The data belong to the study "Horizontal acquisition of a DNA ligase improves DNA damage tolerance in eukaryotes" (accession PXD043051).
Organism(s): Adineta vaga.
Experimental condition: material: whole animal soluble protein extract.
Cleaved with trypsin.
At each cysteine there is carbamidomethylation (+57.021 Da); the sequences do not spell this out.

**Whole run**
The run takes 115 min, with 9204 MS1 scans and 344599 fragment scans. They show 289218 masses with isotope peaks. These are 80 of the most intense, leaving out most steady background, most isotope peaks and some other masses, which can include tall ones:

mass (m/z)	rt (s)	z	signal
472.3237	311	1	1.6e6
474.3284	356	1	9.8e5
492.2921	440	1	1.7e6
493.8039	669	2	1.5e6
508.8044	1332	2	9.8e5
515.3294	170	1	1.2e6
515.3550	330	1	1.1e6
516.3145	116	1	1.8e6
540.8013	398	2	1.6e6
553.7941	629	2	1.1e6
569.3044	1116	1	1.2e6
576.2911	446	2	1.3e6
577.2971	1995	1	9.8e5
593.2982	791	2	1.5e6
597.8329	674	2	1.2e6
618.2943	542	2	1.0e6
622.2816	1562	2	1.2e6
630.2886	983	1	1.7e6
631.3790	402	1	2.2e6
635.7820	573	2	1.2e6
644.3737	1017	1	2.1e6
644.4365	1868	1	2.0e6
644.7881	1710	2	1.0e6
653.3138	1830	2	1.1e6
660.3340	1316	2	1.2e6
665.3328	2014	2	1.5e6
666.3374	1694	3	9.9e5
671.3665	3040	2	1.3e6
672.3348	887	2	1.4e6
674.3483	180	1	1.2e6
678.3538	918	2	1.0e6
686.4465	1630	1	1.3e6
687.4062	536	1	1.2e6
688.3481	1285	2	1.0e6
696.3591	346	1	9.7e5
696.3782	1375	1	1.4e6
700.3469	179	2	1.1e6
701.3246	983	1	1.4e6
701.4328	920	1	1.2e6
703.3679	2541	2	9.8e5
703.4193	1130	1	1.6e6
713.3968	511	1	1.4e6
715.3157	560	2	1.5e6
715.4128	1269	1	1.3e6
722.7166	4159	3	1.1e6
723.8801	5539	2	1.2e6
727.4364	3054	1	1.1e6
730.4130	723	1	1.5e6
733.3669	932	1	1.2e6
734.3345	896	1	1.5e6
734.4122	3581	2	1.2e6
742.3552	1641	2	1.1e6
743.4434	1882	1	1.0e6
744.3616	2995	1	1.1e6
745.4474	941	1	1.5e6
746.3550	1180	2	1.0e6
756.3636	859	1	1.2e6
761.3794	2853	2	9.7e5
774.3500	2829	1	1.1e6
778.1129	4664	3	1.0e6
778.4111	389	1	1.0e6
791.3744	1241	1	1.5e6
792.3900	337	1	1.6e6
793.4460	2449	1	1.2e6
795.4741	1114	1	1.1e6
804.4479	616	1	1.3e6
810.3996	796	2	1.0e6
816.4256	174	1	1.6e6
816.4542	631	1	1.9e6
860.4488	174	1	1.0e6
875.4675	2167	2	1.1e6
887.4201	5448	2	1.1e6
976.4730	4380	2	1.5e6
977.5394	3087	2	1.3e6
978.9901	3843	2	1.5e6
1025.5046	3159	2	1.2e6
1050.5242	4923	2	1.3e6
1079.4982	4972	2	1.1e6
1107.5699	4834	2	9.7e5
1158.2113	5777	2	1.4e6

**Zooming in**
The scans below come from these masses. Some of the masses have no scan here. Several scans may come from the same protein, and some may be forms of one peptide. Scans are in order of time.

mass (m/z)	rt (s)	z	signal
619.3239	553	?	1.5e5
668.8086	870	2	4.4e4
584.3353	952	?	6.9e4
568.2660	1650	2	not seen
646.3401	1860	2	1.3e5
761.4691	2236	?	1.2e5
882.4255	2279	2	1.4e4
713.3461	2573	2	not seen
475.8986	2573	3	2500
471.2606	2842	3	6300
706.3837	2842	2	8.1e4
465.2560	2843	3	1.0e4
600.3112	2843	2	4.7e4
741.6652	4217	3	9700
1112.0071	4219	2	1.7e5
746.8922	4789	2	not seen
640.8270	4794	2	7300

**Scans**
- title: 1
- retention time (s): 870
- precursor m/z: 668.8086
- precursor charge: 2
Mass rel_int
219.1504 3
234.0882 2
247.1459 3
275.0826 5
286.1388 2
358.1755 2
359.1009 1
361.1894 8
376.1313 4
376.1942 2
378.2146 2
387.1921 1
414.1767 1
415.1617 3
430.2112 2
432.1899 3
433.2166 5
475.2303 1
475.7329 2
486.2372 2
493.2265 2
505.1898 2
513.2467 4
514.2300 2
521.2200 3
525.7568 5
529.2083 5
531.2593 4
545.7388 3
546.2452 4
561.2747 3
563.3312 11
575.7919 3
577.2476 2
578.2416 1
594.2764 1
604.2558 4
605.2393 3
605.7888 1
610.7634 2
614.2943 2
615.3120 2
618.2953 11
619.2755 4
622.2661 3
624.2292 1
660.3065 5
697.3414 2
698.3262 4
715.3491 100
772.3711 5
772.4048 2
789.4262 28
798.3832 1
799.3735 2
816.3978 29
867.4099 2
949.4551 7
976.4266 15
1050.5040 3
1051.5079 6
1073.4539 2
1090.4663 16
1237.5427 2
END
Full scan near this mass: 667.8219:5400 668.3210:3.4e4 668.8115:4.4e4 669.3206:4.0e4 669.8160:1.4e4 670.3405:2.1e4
Sequence: VFNCTPGQGNSR (secure)
Peak annotations:
y3	376.19
y4	433.22
y5	561.27
y6	618.30
y7	715.35
y7++	358.18
y8	816.40
y9	976.43
y10	1090.47
y10++	545.74
y11	1237.54
y11++	619.28
b2	247.15
b3	361.19
b4	521.22
b5	622.27
y7-H2O	697.34
y7-NH3	698.33
y8-H2O	798.38
y8-NH3	799.37
y10-NH3	1073.45
y11-NH3++	610.76
b5-H2O	604.26
b5-NH3	605.24
a2	219.15
a4	493.23
internal NC	275.08
internal NCT	376.13
y10++ M+1	546.25

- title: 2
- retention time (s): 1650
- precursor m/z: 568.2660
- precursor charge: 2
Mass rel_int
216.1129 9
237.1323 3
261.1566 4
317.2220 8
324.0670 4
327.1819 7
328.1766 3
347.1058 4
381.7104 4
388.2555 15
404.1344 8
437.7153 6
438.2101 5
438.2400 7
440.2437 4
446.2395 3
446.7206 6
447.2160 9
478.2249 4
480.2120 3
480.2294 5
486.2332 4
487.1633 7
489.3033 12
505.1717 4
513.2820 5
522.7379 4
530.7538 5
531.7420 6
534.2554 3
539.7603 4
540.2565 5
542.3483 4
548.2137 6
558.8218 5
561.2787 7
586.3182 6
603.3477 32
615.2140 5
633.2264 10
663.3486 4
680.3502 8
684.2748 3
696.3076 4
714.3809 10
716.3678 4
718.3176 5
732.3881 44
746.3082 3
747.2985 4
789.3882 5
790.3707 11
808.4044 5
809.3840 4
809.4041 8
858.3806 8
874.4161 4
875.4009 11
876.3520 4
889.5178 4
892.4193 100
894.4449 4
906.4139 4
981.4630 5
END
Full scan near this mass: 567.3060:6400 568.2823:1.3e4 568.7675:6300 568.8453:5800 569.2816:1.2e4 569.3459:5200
Sequence: GWCENTAGLK (secure)
Peak annotations:
y3	317.22
y4	388.26
y5	489.30
y6	603.35
y7	732.39
y8	892.42
y8++	446.72
y9++	539.76
b3	404.13
y6-NH3	586.32
y7-H2O	714.38
y8-H2O	874.42
y8-NH3	875.40
y8-H2O++	437.72
y9-H2O++	530.75
a2	216.11
internal CENT	505.17

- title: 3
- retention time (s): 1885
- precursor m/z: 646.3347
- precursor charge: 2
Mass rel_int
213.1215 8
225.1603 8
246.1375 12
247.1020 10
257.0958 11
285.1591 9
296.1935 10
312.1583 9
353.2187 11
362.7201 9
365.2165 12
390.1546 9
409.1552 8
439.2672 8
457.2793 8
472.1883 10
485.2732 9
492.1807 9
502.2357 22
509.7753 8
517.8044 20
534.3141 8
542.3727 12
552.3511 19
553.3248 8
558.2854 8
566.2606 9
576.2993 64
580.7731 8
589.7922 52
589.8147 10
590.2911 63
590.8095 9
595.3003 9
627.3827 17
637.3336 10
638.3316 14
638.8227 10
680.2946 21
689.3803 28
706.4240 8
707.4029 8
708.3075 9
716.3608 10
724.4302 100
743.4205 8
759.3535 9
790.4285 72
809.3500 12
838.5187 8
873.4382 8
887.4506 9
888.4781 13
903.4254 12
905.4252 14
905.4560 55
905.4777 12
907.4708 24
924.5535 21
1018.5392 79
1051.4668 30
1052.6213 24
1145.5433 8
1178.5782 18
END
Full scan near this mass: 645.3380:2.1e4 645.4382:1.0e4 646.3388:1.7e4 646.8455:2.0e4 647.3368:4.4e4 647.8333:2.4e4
Sequence: LCLDTLGKDEK (uncertain); alternatively LCLDTIGKDEK (uncertain)
Peak annotations for the leading candidate:
y5	576.30
y6	689.38
y7	790.43
y8	905.46
y9	1018.54
y9++	509.78
y10	1178.58
y10++	589.79
b4	502.24
b6	716.36
b10	1145.54
y5-H2O	558.29
y8-H2O	887.45
y10-H2O++	580.77
parent-H2O++	637.33
y10++ M+1	590.29

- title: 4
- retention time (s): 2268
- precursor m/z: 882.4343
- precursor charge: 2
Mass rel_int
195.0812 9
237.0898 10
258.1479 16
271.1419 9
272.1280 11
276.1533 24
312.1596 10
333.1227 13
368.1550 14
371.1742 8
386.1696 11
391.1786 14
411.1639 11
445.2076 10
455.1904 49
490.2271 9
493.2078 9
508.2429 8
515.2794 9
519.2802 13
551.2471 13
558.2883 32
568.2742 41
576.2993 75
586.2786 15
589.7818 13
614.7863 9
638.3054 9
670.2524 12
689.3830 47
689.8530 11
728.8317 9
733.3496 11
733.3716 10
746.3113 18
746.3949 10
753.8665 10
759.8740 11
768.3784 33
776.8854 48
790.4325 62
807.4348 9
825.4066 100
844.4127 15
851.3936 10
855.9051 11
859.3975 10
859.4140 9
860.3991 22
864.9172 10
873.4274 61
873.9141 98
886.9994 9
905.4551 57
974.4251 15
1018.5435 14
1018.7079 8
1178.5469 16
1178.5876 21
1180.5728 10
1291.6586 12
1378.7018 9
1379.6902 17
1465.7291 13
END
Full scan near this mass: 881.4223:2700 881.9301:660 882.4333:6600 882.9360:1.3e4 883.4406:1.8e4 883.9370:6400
Sequence: NP[Oxidation]ASSLCLDTLGKDEK (uncertain)
Peak annotations:
y2	276.15
y3	391.18
y4	519.28
y5	576.30
y6	689.38
y7	790.43
y8	905.46
y9	1018.54
y10	1178.59
y10++	589.78
y11	1291.66
y12	1378.70
y12++	689.85
y13	1465.73
y13++	733.37
y15++	825.41
b4	386.17
b6	586.28
b7	746.31
b8	859.40
b9	974.43
y2-H2O	258.15
y5-H2O	558.29
y14-H2O++	759.87
b4-H2O	368.16
b5-H2O	455.19
b6-H2O	568.27
a3	271.14
parent-H2O++	873.43
parent-NH3++	873.91

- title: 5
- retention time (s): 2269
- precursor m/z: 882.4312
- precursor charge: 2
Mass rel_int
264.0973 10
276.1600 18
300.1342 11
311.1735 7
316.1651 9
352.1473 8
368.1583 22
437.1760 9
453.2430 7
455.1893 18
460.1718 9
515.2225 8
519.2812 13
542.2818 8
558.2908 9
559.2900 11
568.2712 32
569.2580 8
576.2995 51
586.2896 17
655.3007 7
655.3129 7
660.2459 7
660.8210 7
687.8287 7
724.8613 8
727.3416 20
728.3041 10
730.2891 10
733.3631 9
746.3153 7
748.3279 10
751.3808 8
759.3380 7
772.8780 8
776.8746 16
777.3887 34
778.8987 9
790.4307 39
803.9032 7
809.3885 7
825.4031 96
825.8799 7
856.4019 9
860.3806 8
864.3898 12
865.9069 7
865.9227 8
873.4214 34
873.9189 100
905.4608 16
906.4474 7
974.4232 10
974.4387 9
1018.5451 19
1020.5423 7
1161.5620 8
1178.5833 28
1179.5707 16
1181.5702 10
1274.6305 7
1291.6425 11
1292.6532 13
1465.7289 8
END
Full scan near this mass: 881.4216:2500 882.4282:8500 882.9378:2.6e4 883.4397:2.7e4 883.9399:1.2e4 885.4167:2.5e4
Sequence: NP[Oxidation]ASSLCLDTLGKDEK (favoured)
Peak annotations:
y2	276.16
y4	519.28
y5	576.30
y7	790.43
y8	905.46
y9	1018.55
y10	1178.58
y11	1291.64
y13	1465.73
y13++	733.36
y15++	825.40
b6	586.29
b7	746.32
b9	974.42
b15++	809.39
y5-H2O	558.29
y10-NH3	1161.56
y11-NH3	1274.63
y13-NH3++	724.86
b4-H2O	368.16
b5-H2O	455.19
b6-H2O	568.27
b6-NH3	569.26
b7-H2O	728.30
parent-H2O++	873.42
parent-NH3++	873.92
y11 M+1	1292.65

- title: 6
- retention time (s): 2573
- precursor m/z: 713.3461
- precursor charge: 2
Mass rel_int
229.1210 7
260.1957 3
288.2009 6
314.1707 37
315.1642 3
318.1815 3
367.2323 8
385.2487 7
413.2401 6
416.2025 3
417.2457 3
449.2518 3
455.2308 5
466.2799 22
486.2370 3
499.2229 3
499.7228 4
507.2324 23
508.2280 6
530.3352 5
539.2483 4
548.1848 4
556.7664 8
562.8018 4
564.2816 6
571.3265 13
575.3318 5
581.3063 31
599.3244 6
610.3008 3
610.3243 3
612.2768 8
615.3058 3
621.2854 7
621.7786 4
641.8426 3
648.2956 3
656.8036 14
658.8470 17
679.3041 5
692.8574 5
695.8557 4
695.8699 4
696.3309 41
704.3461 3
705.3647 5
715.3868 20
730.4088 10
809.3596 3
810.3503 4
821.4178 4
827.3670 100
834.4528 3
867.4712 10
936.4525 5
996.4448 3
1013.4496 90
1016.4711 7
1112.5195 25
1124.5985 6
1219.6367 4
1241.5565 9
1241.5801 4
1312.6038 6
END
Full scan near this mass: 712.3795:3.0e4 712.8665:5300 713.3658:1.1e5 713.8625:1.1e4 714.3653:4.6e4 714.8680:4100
Sequence: LAEVWMDDYKR (secure)
Peak annotations:
y3	466.28
y4	581.31
y5	696.33
y6	827.37
y7	1013.45
y7++	507.23
y8	1112.52
y8++	556.77
y9	1241.56
y9++	621.29
y10	1312.60
y10++	656.80
b3	314.17
b4	413.24
b5	599.32
y3-NH3	449.25
y4-NH3	564.28
y5-NH3	679.30
y6-H2O	809.36
y6-NH3	810.35
y9-H2O++	612.28
y10-NH3++	648.30
a5	571.33
parent-H2O++	704.35
internal AEVW	486.24
internal WMDD	548.18

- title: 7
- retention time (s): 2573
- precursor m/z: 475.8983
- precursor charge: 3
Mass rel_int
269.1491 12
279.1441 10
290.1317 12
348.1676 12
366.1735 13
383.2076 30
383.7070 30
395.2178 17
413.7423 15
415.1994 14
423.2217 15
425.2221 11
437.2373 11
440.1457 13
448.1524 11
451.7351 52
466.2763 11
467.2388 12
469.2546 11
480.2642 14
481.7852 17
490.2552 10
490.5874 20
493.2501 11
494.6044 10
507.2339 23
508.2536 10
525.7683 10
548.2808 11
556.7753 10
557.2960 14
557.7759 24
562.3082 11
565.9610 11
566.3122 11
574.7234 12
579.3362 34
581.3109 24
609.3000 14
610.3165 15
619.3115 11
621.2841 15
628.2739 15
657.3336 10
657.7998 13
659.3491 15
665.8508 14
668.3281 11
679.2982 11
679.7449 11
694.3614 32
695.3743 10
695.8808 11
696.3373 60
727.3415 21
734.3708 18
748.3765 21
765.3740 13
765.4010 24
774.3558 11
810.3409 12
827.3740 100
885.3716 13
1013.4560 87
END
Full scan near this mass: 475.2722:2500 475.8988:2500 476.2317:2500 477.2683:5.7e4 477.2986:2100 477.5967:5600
Same neutral mass as scan 6, at another charge and at about the same time. Recurring here: that scan's y3, y4, y5, y6, y7, y7++ and y9++.
Sequence: LAEVWMDDYKR (secure)
Peak annotations:
y3	466.28
y4	581.31
y5	696.34
y6	827.37
y7	1013.46
y7++	507.23
y9++	621.28
y5-NH3	679.30
y6-NH3	810.34
internal EVW	415.20

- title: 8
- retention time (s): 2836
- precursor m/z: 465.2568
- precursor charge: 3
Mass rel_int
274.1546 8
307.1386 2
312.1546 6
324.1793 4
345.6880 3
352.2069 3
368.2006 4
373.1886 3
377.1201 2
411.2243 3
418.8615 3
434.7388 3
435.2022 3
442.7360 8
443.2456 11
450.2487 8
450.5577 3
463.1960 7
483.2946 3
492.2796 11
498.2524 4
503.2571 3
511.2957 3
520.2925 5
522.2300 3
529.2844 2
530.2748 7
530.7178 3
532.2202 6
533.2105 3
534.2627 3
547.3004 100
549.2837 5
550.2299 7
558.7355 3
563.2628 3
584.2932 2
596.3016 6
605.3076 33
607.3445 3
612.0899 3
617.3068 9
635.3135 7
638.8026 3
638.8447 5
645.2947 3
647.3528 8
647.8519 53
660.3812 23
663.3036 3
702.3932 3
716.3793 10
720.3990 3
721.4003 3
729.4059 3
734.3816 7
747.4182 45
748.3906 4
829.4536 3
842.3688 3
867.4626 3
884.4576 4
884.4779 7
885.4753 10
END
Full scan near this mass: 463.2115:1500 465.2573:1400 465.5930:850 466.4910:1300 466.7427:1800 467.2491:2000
Sequence: VLT[Dehydrated]DVHSIPQFR (uncertain); alternatively VLTD[Dehydrated]VHSIPQFR (outside chance)
Peak annotations for the leading candidate:
y3	450.25
y4	547.30
y4++	274.15
y5	660.38
y6	747.42
y7	884.48
y7++	442.74
y8++	492.28
y11++	647.85
b4	411.22
b6	647.35
b6++	324.18
b7	734.38
y4-NH3	530.27
y6-H2O	729.41
y7-NH3	867.46
y11-H2O++	638.84
b7-H2O	716.38
b8-H2O	829.45
internal LT[Dehydrated]D	312.15
internal PQF	373.19
internal T[Dehydrated]DVH	435.20

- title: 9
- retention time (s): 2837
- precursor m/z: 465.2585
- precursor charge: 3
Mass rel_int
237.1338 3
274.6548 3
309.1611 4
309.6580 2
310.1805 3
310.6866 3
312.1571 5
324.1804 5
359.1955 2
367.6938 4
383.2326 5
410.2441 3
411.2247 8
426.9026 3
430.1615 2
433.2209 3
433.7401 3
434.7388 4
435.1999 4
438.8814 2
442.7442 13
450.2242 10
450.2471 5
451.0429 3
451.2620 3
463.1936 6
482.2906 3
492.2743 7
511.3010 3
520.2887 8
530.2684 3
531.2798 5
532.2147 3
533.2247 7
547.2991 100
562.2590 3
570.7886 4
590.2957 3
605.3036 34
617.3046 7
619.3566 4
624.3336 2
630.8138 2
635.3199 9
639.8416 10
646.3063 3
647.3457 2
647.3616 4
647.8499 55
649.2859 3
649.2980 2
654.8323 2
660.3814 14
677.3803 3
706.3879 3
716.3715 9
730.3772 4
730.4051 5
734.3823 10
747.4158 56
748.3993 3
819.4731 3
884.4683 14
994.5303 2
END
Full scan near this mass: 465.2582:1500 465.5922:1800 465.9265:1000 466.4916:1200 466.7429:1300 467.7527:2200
Sequence: VLT[Dehydrated]DVHSIPQFR (uncertain); alternatively VLTD[Dehydrated]VHSIPQFR (outside chance)
Peak annotations for the leading candidate:
y3	450.25
y4	547.30
y5	660.38
y6	747.42
y7	884.47
y7++	442.74
y8++	492.27
y11++	647.85
b4	411.22
b6	647.35
b6++	324.18
b7	734.38
b7++	367.69
y3-NH3	433.22
y4-NH3	530.27
y7-H2O++	433.74
b7-H2O	716.37
a6	619.36
a7	706.39
internal VH	237.13
internal LT[Dehydrated]D	312.16
internal T[Dehydrated]DVH	435.20

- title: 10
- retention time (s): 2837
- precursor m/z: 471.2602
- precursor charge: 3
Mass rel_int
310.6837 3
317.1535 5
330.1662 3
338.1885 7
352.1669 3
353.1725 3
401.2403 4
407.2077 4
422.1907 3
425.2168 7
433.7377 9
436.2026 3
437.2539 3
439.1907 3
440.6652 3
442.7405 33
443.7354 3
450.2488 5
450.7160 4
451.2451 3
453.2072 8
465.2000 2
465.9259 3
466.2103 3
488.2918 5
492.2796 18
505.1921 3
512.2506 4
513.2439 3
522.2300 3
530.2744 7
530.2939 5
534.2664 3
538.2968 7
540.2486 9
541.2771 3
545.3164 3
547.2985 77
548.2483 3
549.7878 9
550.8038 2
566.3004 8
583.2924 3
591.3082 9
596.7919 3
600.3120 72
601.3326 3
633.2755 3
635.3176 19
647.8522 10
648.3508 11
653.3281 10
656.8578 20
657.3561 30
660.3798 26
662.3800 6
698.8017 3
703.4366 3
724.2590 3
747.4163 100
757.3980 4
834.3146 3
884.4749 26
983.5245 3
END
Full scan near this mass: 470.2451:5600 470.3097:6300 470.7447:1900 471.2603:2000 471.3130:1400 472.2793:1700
Sequence: VLTDVHSIPQFR (secure)
Peak annotations:
y3	450.25
y4	547.30
y5	660.38
y6	747.42
y7	884.47
y7++	442.74
y8++	492.28
y9++	549.79
y10++	600.31
y11++	656.86
y4-NH3	530.27
y7-H2O++	433.74
y9-NH3++	541.28
y10-H2O++	591.31
y11-H2O++	647.85
internal LTD	330.17
internal VHSI	437.25
internal DVHS	439.19
internal TDVH	453.21
y11-H2O++ M+1	648.35
y11++ M+1	657.36

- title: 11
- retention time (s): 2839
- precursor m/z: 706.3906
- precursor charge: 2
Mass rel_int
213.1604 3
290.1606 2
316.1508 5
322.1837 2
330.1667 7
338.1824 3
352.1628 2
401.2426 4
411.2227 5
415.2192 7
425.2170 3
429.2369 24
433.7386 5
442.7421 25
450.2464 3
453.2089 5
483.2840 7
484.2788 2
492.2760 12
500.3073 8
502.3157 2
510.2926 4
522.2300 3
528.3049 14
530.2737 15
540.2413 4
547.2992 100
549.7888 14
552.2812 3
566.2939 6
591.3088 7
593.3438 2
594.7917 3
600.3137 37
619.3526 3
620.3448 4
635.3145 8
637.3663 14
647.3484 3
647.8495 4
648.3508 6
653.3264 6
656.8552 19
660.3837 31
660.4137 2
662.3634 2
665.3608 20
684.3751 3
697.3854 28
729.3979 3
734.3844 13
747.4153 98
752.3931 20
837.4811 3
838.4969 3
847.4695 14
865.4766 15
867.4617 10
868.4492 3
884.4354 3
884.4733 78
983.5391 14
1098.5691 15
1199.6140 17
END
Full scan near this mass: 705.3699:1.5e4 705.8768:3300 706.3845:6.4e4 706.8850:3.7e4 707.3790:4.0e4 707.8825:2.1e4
The same neutral mass as scan 10, in a different charge state and at about the same time. Shared peaks include scan 10's y5, y6, y7, y7++, y8++, y9++, y10++ and y11++.
Sequence: VLTDVHSIPQFR (secure)
Peak annotations:
y2	322.18
y3	450.25
y4	547.30
y5	660.38
y6	747.42
y7	884.47
y7++	442.74
y8	983.54
y8++	492.28
y9	1098.57
y9++	549.79
y10	1199.61
y10++	600.31
y11++	656.86
b2	213.16
b4	429.24
b5	528.30
b6	665.36
b7	752.39
b8	865.48
y4-NH3	530.27
y6-H2O	729.40
y7-H2O++	433.74
y10-H2O++	591.31
y11-H2O++	647.85
b4-H2O	411.22
b5-H2O	510.29
b6-H2O	647.35
b7-H2O	734.38
b8-H2O	847.47
a4	401.24
a5	500.31
a6	637.37
a8	837.48
parent-H2O++	697.39
internal TDV	316.15
internal LTD	330.17
internal HSI	338.18
internal DVH	352.16
internal TDVH	453.21
y11-H2O++ M+1	648.35

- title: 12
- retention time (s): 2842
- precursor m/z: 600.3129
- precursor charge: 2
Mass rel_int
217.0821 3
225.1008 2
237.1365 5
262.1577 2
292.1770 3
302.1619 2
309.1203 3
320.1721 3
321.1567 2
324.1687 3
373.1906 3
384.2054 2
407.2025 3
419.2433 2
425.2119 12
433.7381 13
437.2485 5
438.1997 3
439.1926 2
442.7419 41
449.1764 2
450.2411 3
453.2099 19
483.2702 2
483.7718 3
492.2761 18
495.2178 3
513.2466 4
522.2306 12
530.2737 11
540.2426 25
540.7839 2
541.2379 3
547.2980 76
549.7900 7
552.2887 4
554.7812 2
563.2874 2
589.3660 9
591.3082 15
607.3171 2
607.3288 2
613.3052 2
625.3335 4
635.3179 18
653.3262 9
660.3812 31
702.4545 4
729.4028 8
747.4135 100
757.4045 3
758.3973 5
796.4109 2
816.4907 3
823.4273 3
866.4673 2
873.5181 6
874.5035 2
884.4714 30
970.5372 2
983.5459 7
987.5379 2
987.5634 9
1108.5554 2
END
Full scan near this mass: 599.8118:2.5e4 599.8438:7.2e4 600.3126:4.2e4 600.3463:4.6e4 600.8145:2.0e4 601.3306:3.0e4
Relative to scan 10, the neutral mass is about 212.15 Da lighter. The peaks in common include scan 10's y3, y4, y5, y6, y7, y7++, y8++ and y9++.
Sequence: TDVHSIPQFR (secure)
Peak annotations:
y3	450.24
y4	547.30
y5	660.38
y6	747.41
y7	884.47
y7++	442.74
y8	983.55
y8++	492.28
y9++	549.79
b2	217.08
b4	453.21
b5	540.24
b6	653.33
y4-NH3	530.27
y6-H2O	729.40
y7-H2O	866.47
y7-H2O++	433.74
y8-H2O++	483.27
y9-H2O++	540.78
b5-H2O	522.23
b6-H2O	635.32
a4	425.21
a6	625.33
parent-H2O++	591.31
internal HS	225.10
internal VH	237.14
internal VHS	324.17
internal PQF	373.19
internal VHSI	437.25
internal DVHS	439.19

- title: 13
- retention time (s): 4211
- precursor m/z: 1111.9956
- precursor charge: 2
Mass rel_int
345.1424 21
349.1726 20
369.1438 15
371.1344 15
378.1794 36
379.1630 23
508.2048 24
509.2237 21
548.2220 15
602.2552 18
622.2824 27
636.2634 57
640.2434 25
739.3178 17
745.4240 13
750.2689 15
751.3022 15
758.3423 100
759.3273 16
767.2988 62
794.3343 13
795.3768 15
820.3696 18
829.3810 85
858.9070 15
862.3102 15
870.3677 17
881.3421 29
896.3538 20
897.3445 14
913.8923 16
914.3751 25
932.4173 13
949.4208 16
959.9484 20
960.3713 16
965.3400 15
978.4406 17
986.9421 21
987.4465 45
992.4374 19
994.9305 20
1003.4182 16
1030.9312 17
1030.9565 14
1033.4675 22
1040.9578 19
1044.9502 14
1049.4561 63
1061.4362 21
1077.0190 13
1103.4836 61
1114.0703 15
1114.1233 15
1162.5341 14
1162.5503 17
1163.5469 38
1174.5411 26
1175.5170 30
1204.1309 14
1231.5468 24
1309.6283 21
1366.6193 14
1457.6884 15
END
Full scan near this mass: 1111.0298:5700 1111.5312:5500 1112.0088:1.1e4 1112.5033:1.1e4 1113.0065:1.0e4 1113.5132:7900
Sequence: YSQEQMFFIGYAHGWCAK (secure)
Peak annotations:
y3	378.18
y6	758.34
y7	829.38
y8	992.44
y9	1049.46
y10	1162.55
y11	1309.63
y16++	986.94
b3	379.16
b4	508.20
b5	636.26
b6	767.30
b7	914.38
b8	1061.44
b9	1174.54
b10	1231.55
b16++	1003.42
y16-NH3++	978.44
b6-NH3	750.27
b7-H2O	896.35
b7-NH3	897.34
parent-NH3++	1103.48
internal SQE	345.14
y16++ M+1	987.45

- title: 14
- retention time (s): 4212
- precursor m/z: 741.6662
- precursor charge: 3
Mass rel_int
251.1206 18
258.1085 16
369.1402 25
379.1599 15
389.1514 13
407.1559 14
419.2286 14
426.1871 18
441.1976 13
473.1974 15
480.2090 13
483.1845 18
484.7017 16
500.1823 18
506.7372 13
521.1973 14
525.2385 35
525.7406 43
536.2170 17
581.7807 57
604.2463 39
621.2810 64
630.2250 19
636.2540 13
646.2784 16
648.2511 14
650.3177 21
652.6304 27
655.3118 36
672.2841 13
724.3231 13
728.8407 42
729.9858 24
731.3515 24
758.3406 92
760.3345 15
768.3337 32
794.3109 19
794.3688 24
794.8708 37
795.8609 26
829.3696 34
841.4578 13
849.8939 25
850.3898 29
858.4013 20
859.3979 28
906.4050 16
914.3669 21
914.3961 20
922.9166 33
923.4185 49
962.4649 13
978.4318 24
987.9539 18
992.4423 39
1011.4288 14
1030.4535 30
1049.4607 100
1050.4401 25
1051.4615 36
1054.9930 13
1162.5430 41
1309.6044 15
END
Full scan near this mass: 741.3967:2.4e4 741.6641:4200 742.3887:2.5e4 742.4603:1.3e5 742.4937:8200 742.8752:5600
Same neutral mass as scan 13, at another charge and at about the same time. Shared peaks include that scan's b5, b7, y6, y7, y8, y9, y10 and y11.
Sequence: YSQEQMFFIGYAHGWCAK (secure)
Peak annotations:
y5	621.28
y6	758.34
y7	829.37
y8	992.44
y9	1049.46
y9++	525.24
y10	1162.54
y10++	581.78
y11	1309.60
y11++	655.31
y12++	728.84
y13++	794.37
y14++	858.40
y15++	922.92
y17++	1030.45
b3	379.16
b5	636.25
b7	914.37
b15++	923.42
y5-NH3	604.25
y14-NH3++	849.89
y16-NH3++	978.43
b15-H2O++	914.40
internal QE	258.11
internal EQM	389.15
internal MFF	426.19
internal SQEQ	473.20
internal EQMF	536.22
y9++ M+1	525.74
y13++ M+1	794.87
y14-NH3++ M+1	850.39

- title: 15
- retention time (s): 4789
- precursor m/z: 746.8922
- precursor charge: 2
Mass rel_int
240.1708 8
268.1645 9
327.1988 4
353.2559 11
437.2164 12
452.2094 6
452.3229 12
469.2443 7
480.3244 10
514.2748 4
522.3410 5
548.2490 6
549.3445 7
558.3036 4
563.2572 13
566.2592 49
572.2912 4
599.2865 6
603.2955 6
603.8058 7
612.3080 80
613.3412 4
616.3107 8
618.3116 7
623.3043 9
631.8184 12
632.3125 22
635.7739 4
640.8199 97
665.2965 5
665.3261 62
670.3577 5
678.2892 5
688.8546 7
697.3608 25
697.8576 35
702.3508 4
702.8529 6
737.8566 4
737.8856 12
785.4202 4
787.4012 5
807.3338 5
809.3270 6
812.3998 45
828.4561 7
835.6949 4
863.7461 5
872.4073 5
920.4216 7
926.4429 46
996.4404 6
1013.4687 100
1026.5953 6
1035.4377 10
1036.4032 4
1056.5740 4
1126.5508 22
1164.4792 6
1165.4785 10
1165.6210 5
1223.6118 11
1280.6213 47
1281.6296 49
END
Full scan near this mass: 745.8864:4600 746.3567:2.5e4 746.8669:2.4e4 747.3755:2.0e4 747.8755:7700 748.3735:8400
Sequence: VLGPLSNFVEFDR (secure)
Peak annotations:
y3	437.22
y4	566.26
y5	665.33
y6	812.40
y7	926.44
y8	1013.47
y9	1126.55
y10	1223.61
y10++	612.31
y11	1280.62
y11++	640.82
y12++	697.36
b5	480.32
b8	828.46
b10	1056.57
y4-H2O	548.25
y8-NH3	996.44
y10-H2O++	603.30
y11-H2O++	631.82
y11-NH3++	632.31
y12-NH3++	688.85
b6-H2O	549.34
a5	452.32
parent-H2O++	737.89
internal LGP	268.16
y12++ M+1	697.86
y11 M+1	1281.63
Likely co-fragmented peptide: LTLEDLEDSWDR, charge 2, m/z 746.35; its peaks: y4 563.26, b5 572.29, y5 678.29, y6 807.33, y8 1035.44, y9 1164.48

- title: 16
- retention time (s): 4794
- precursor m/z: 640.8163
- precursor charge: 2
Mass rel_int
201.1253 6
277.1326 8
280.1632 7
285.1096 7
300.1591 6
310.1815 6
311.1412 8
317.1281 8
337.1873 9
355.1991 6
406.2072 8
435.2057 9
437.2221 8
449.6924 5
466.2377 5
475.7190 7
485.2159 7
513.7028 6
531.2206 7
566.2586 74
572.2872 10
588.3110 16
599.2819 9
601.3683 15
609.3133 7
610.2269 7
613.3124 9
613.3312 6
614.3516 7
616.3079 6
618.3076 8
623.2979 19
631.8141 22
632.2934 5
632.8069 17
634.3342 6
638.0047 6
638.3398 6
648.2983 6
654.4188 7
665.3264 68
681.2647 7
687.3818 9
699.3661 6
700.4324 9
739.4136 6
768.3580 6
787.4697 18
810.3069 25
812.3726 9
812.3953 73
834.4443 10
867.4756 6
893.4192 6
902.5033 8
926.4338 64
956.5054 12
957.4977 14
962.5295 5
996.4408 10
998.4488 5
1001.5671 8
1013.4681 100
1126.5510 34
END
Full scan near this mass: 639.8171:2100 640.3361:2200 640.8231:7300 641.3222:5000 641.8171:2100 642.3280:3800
Compared with scan 15, the neutral mass is about 212.15 Da lighter. The peaks in common include that scan's y3, y4, y5, y6, y7, y8 and y9. Shifted by that mass: that scan's b8 to 616.31 (b6 here).
Sequence: GPLSNFVEFDR (secure)
Peak annotations:
y3	437.22
y4	566.26
y5	665.33
y6	812.40
y7	926.43
y8	1013.47
y9	1126.55
b4	355.20
b6	616.31
y5-NH3	648.30
y8-NH3	996.44
b4-H2O	337.19
b6-NH3	599.28
a6	588.31
parent-H2O++	631.81
internal LS	201.13

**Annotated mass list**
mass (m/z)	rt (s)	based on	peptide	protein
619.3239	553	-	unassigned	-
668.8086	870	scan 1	VFNCTPGQGNSR	Uncharacterized protein (A0A815CT32)
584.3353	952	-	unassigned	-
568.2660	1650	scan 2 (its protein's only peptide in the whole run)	GWCENTAGLK	G-protein coupled receptors family 1 profile domain-containing protein (A0A814QX46) (rests on one peptide)
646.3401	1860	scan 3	LCLDTLGKDEK (I or L uncertain)	Ricin B lectin domain-containing protein (A0A815LD36)
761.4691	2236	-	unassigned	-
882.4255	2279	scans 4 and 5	NP[Oxidation]ASSLCLDTLGKDEK (uncertain)	Ricin B lectin domain-containing protein (A0A815LD36), if the peptide is right
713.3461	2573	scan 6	LAEVWMDDYKR	Ricin B lectin domain-containing protein (A0A815LD36)
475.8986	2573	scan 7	LAEVWMDDYKR	Ricin B lectin domain-containing protein (A0A815LD36)
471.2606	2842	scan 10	VLTDVHSIPQFR	Uncharacterized protein (A0A815CT32)
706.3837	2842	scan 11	VLTDVHSIPQFR	Uncharacterized protein (A0A815CT32)
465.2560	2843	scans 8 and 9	VLT[Dehydrated]DVHSIPQFR (site uncertain)	Uncharacterized protein (A0A815CT32)
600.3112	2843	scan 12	TDVHSIPQFR	Uncharacterized protein (A0A815CT32)
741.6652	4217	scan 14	YSQEQMFFIGYAHGWCAK	Uncharacterized protein (A0A815CT32)
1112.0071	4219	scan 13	YSQEQMFFIGYAHGWCAK	Uncharacterized protein (A0A815CT32)
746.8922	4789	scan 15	VLGPLSNFVEFDR	Uncharacterized protein (A0A815CT32)
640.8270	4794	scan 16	GPLSNFVEFDR	Uncharacterized protein (A0A815CT32)

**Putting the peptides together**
- Scans 1, 8, 9, 10, 11, 12, 13, 14, 15 and 16: 6 peptides of Uncharacterized protein (XAT740_LOCUS28248, A0A815CT32, Adineta ricciae). These scans cover residues 679-696 and 706-742 of its 1984 residues.
- Scans 3, 6 and 7: 2 peptides of Ricin B lectin domain-containing protein (EDS130_LOCUS36318, A0A815LD36, Adineta ricciae). These scans cover residues 903-913 and 976-986 of its 1097 residues. Scans 4 and 5 may belong here too.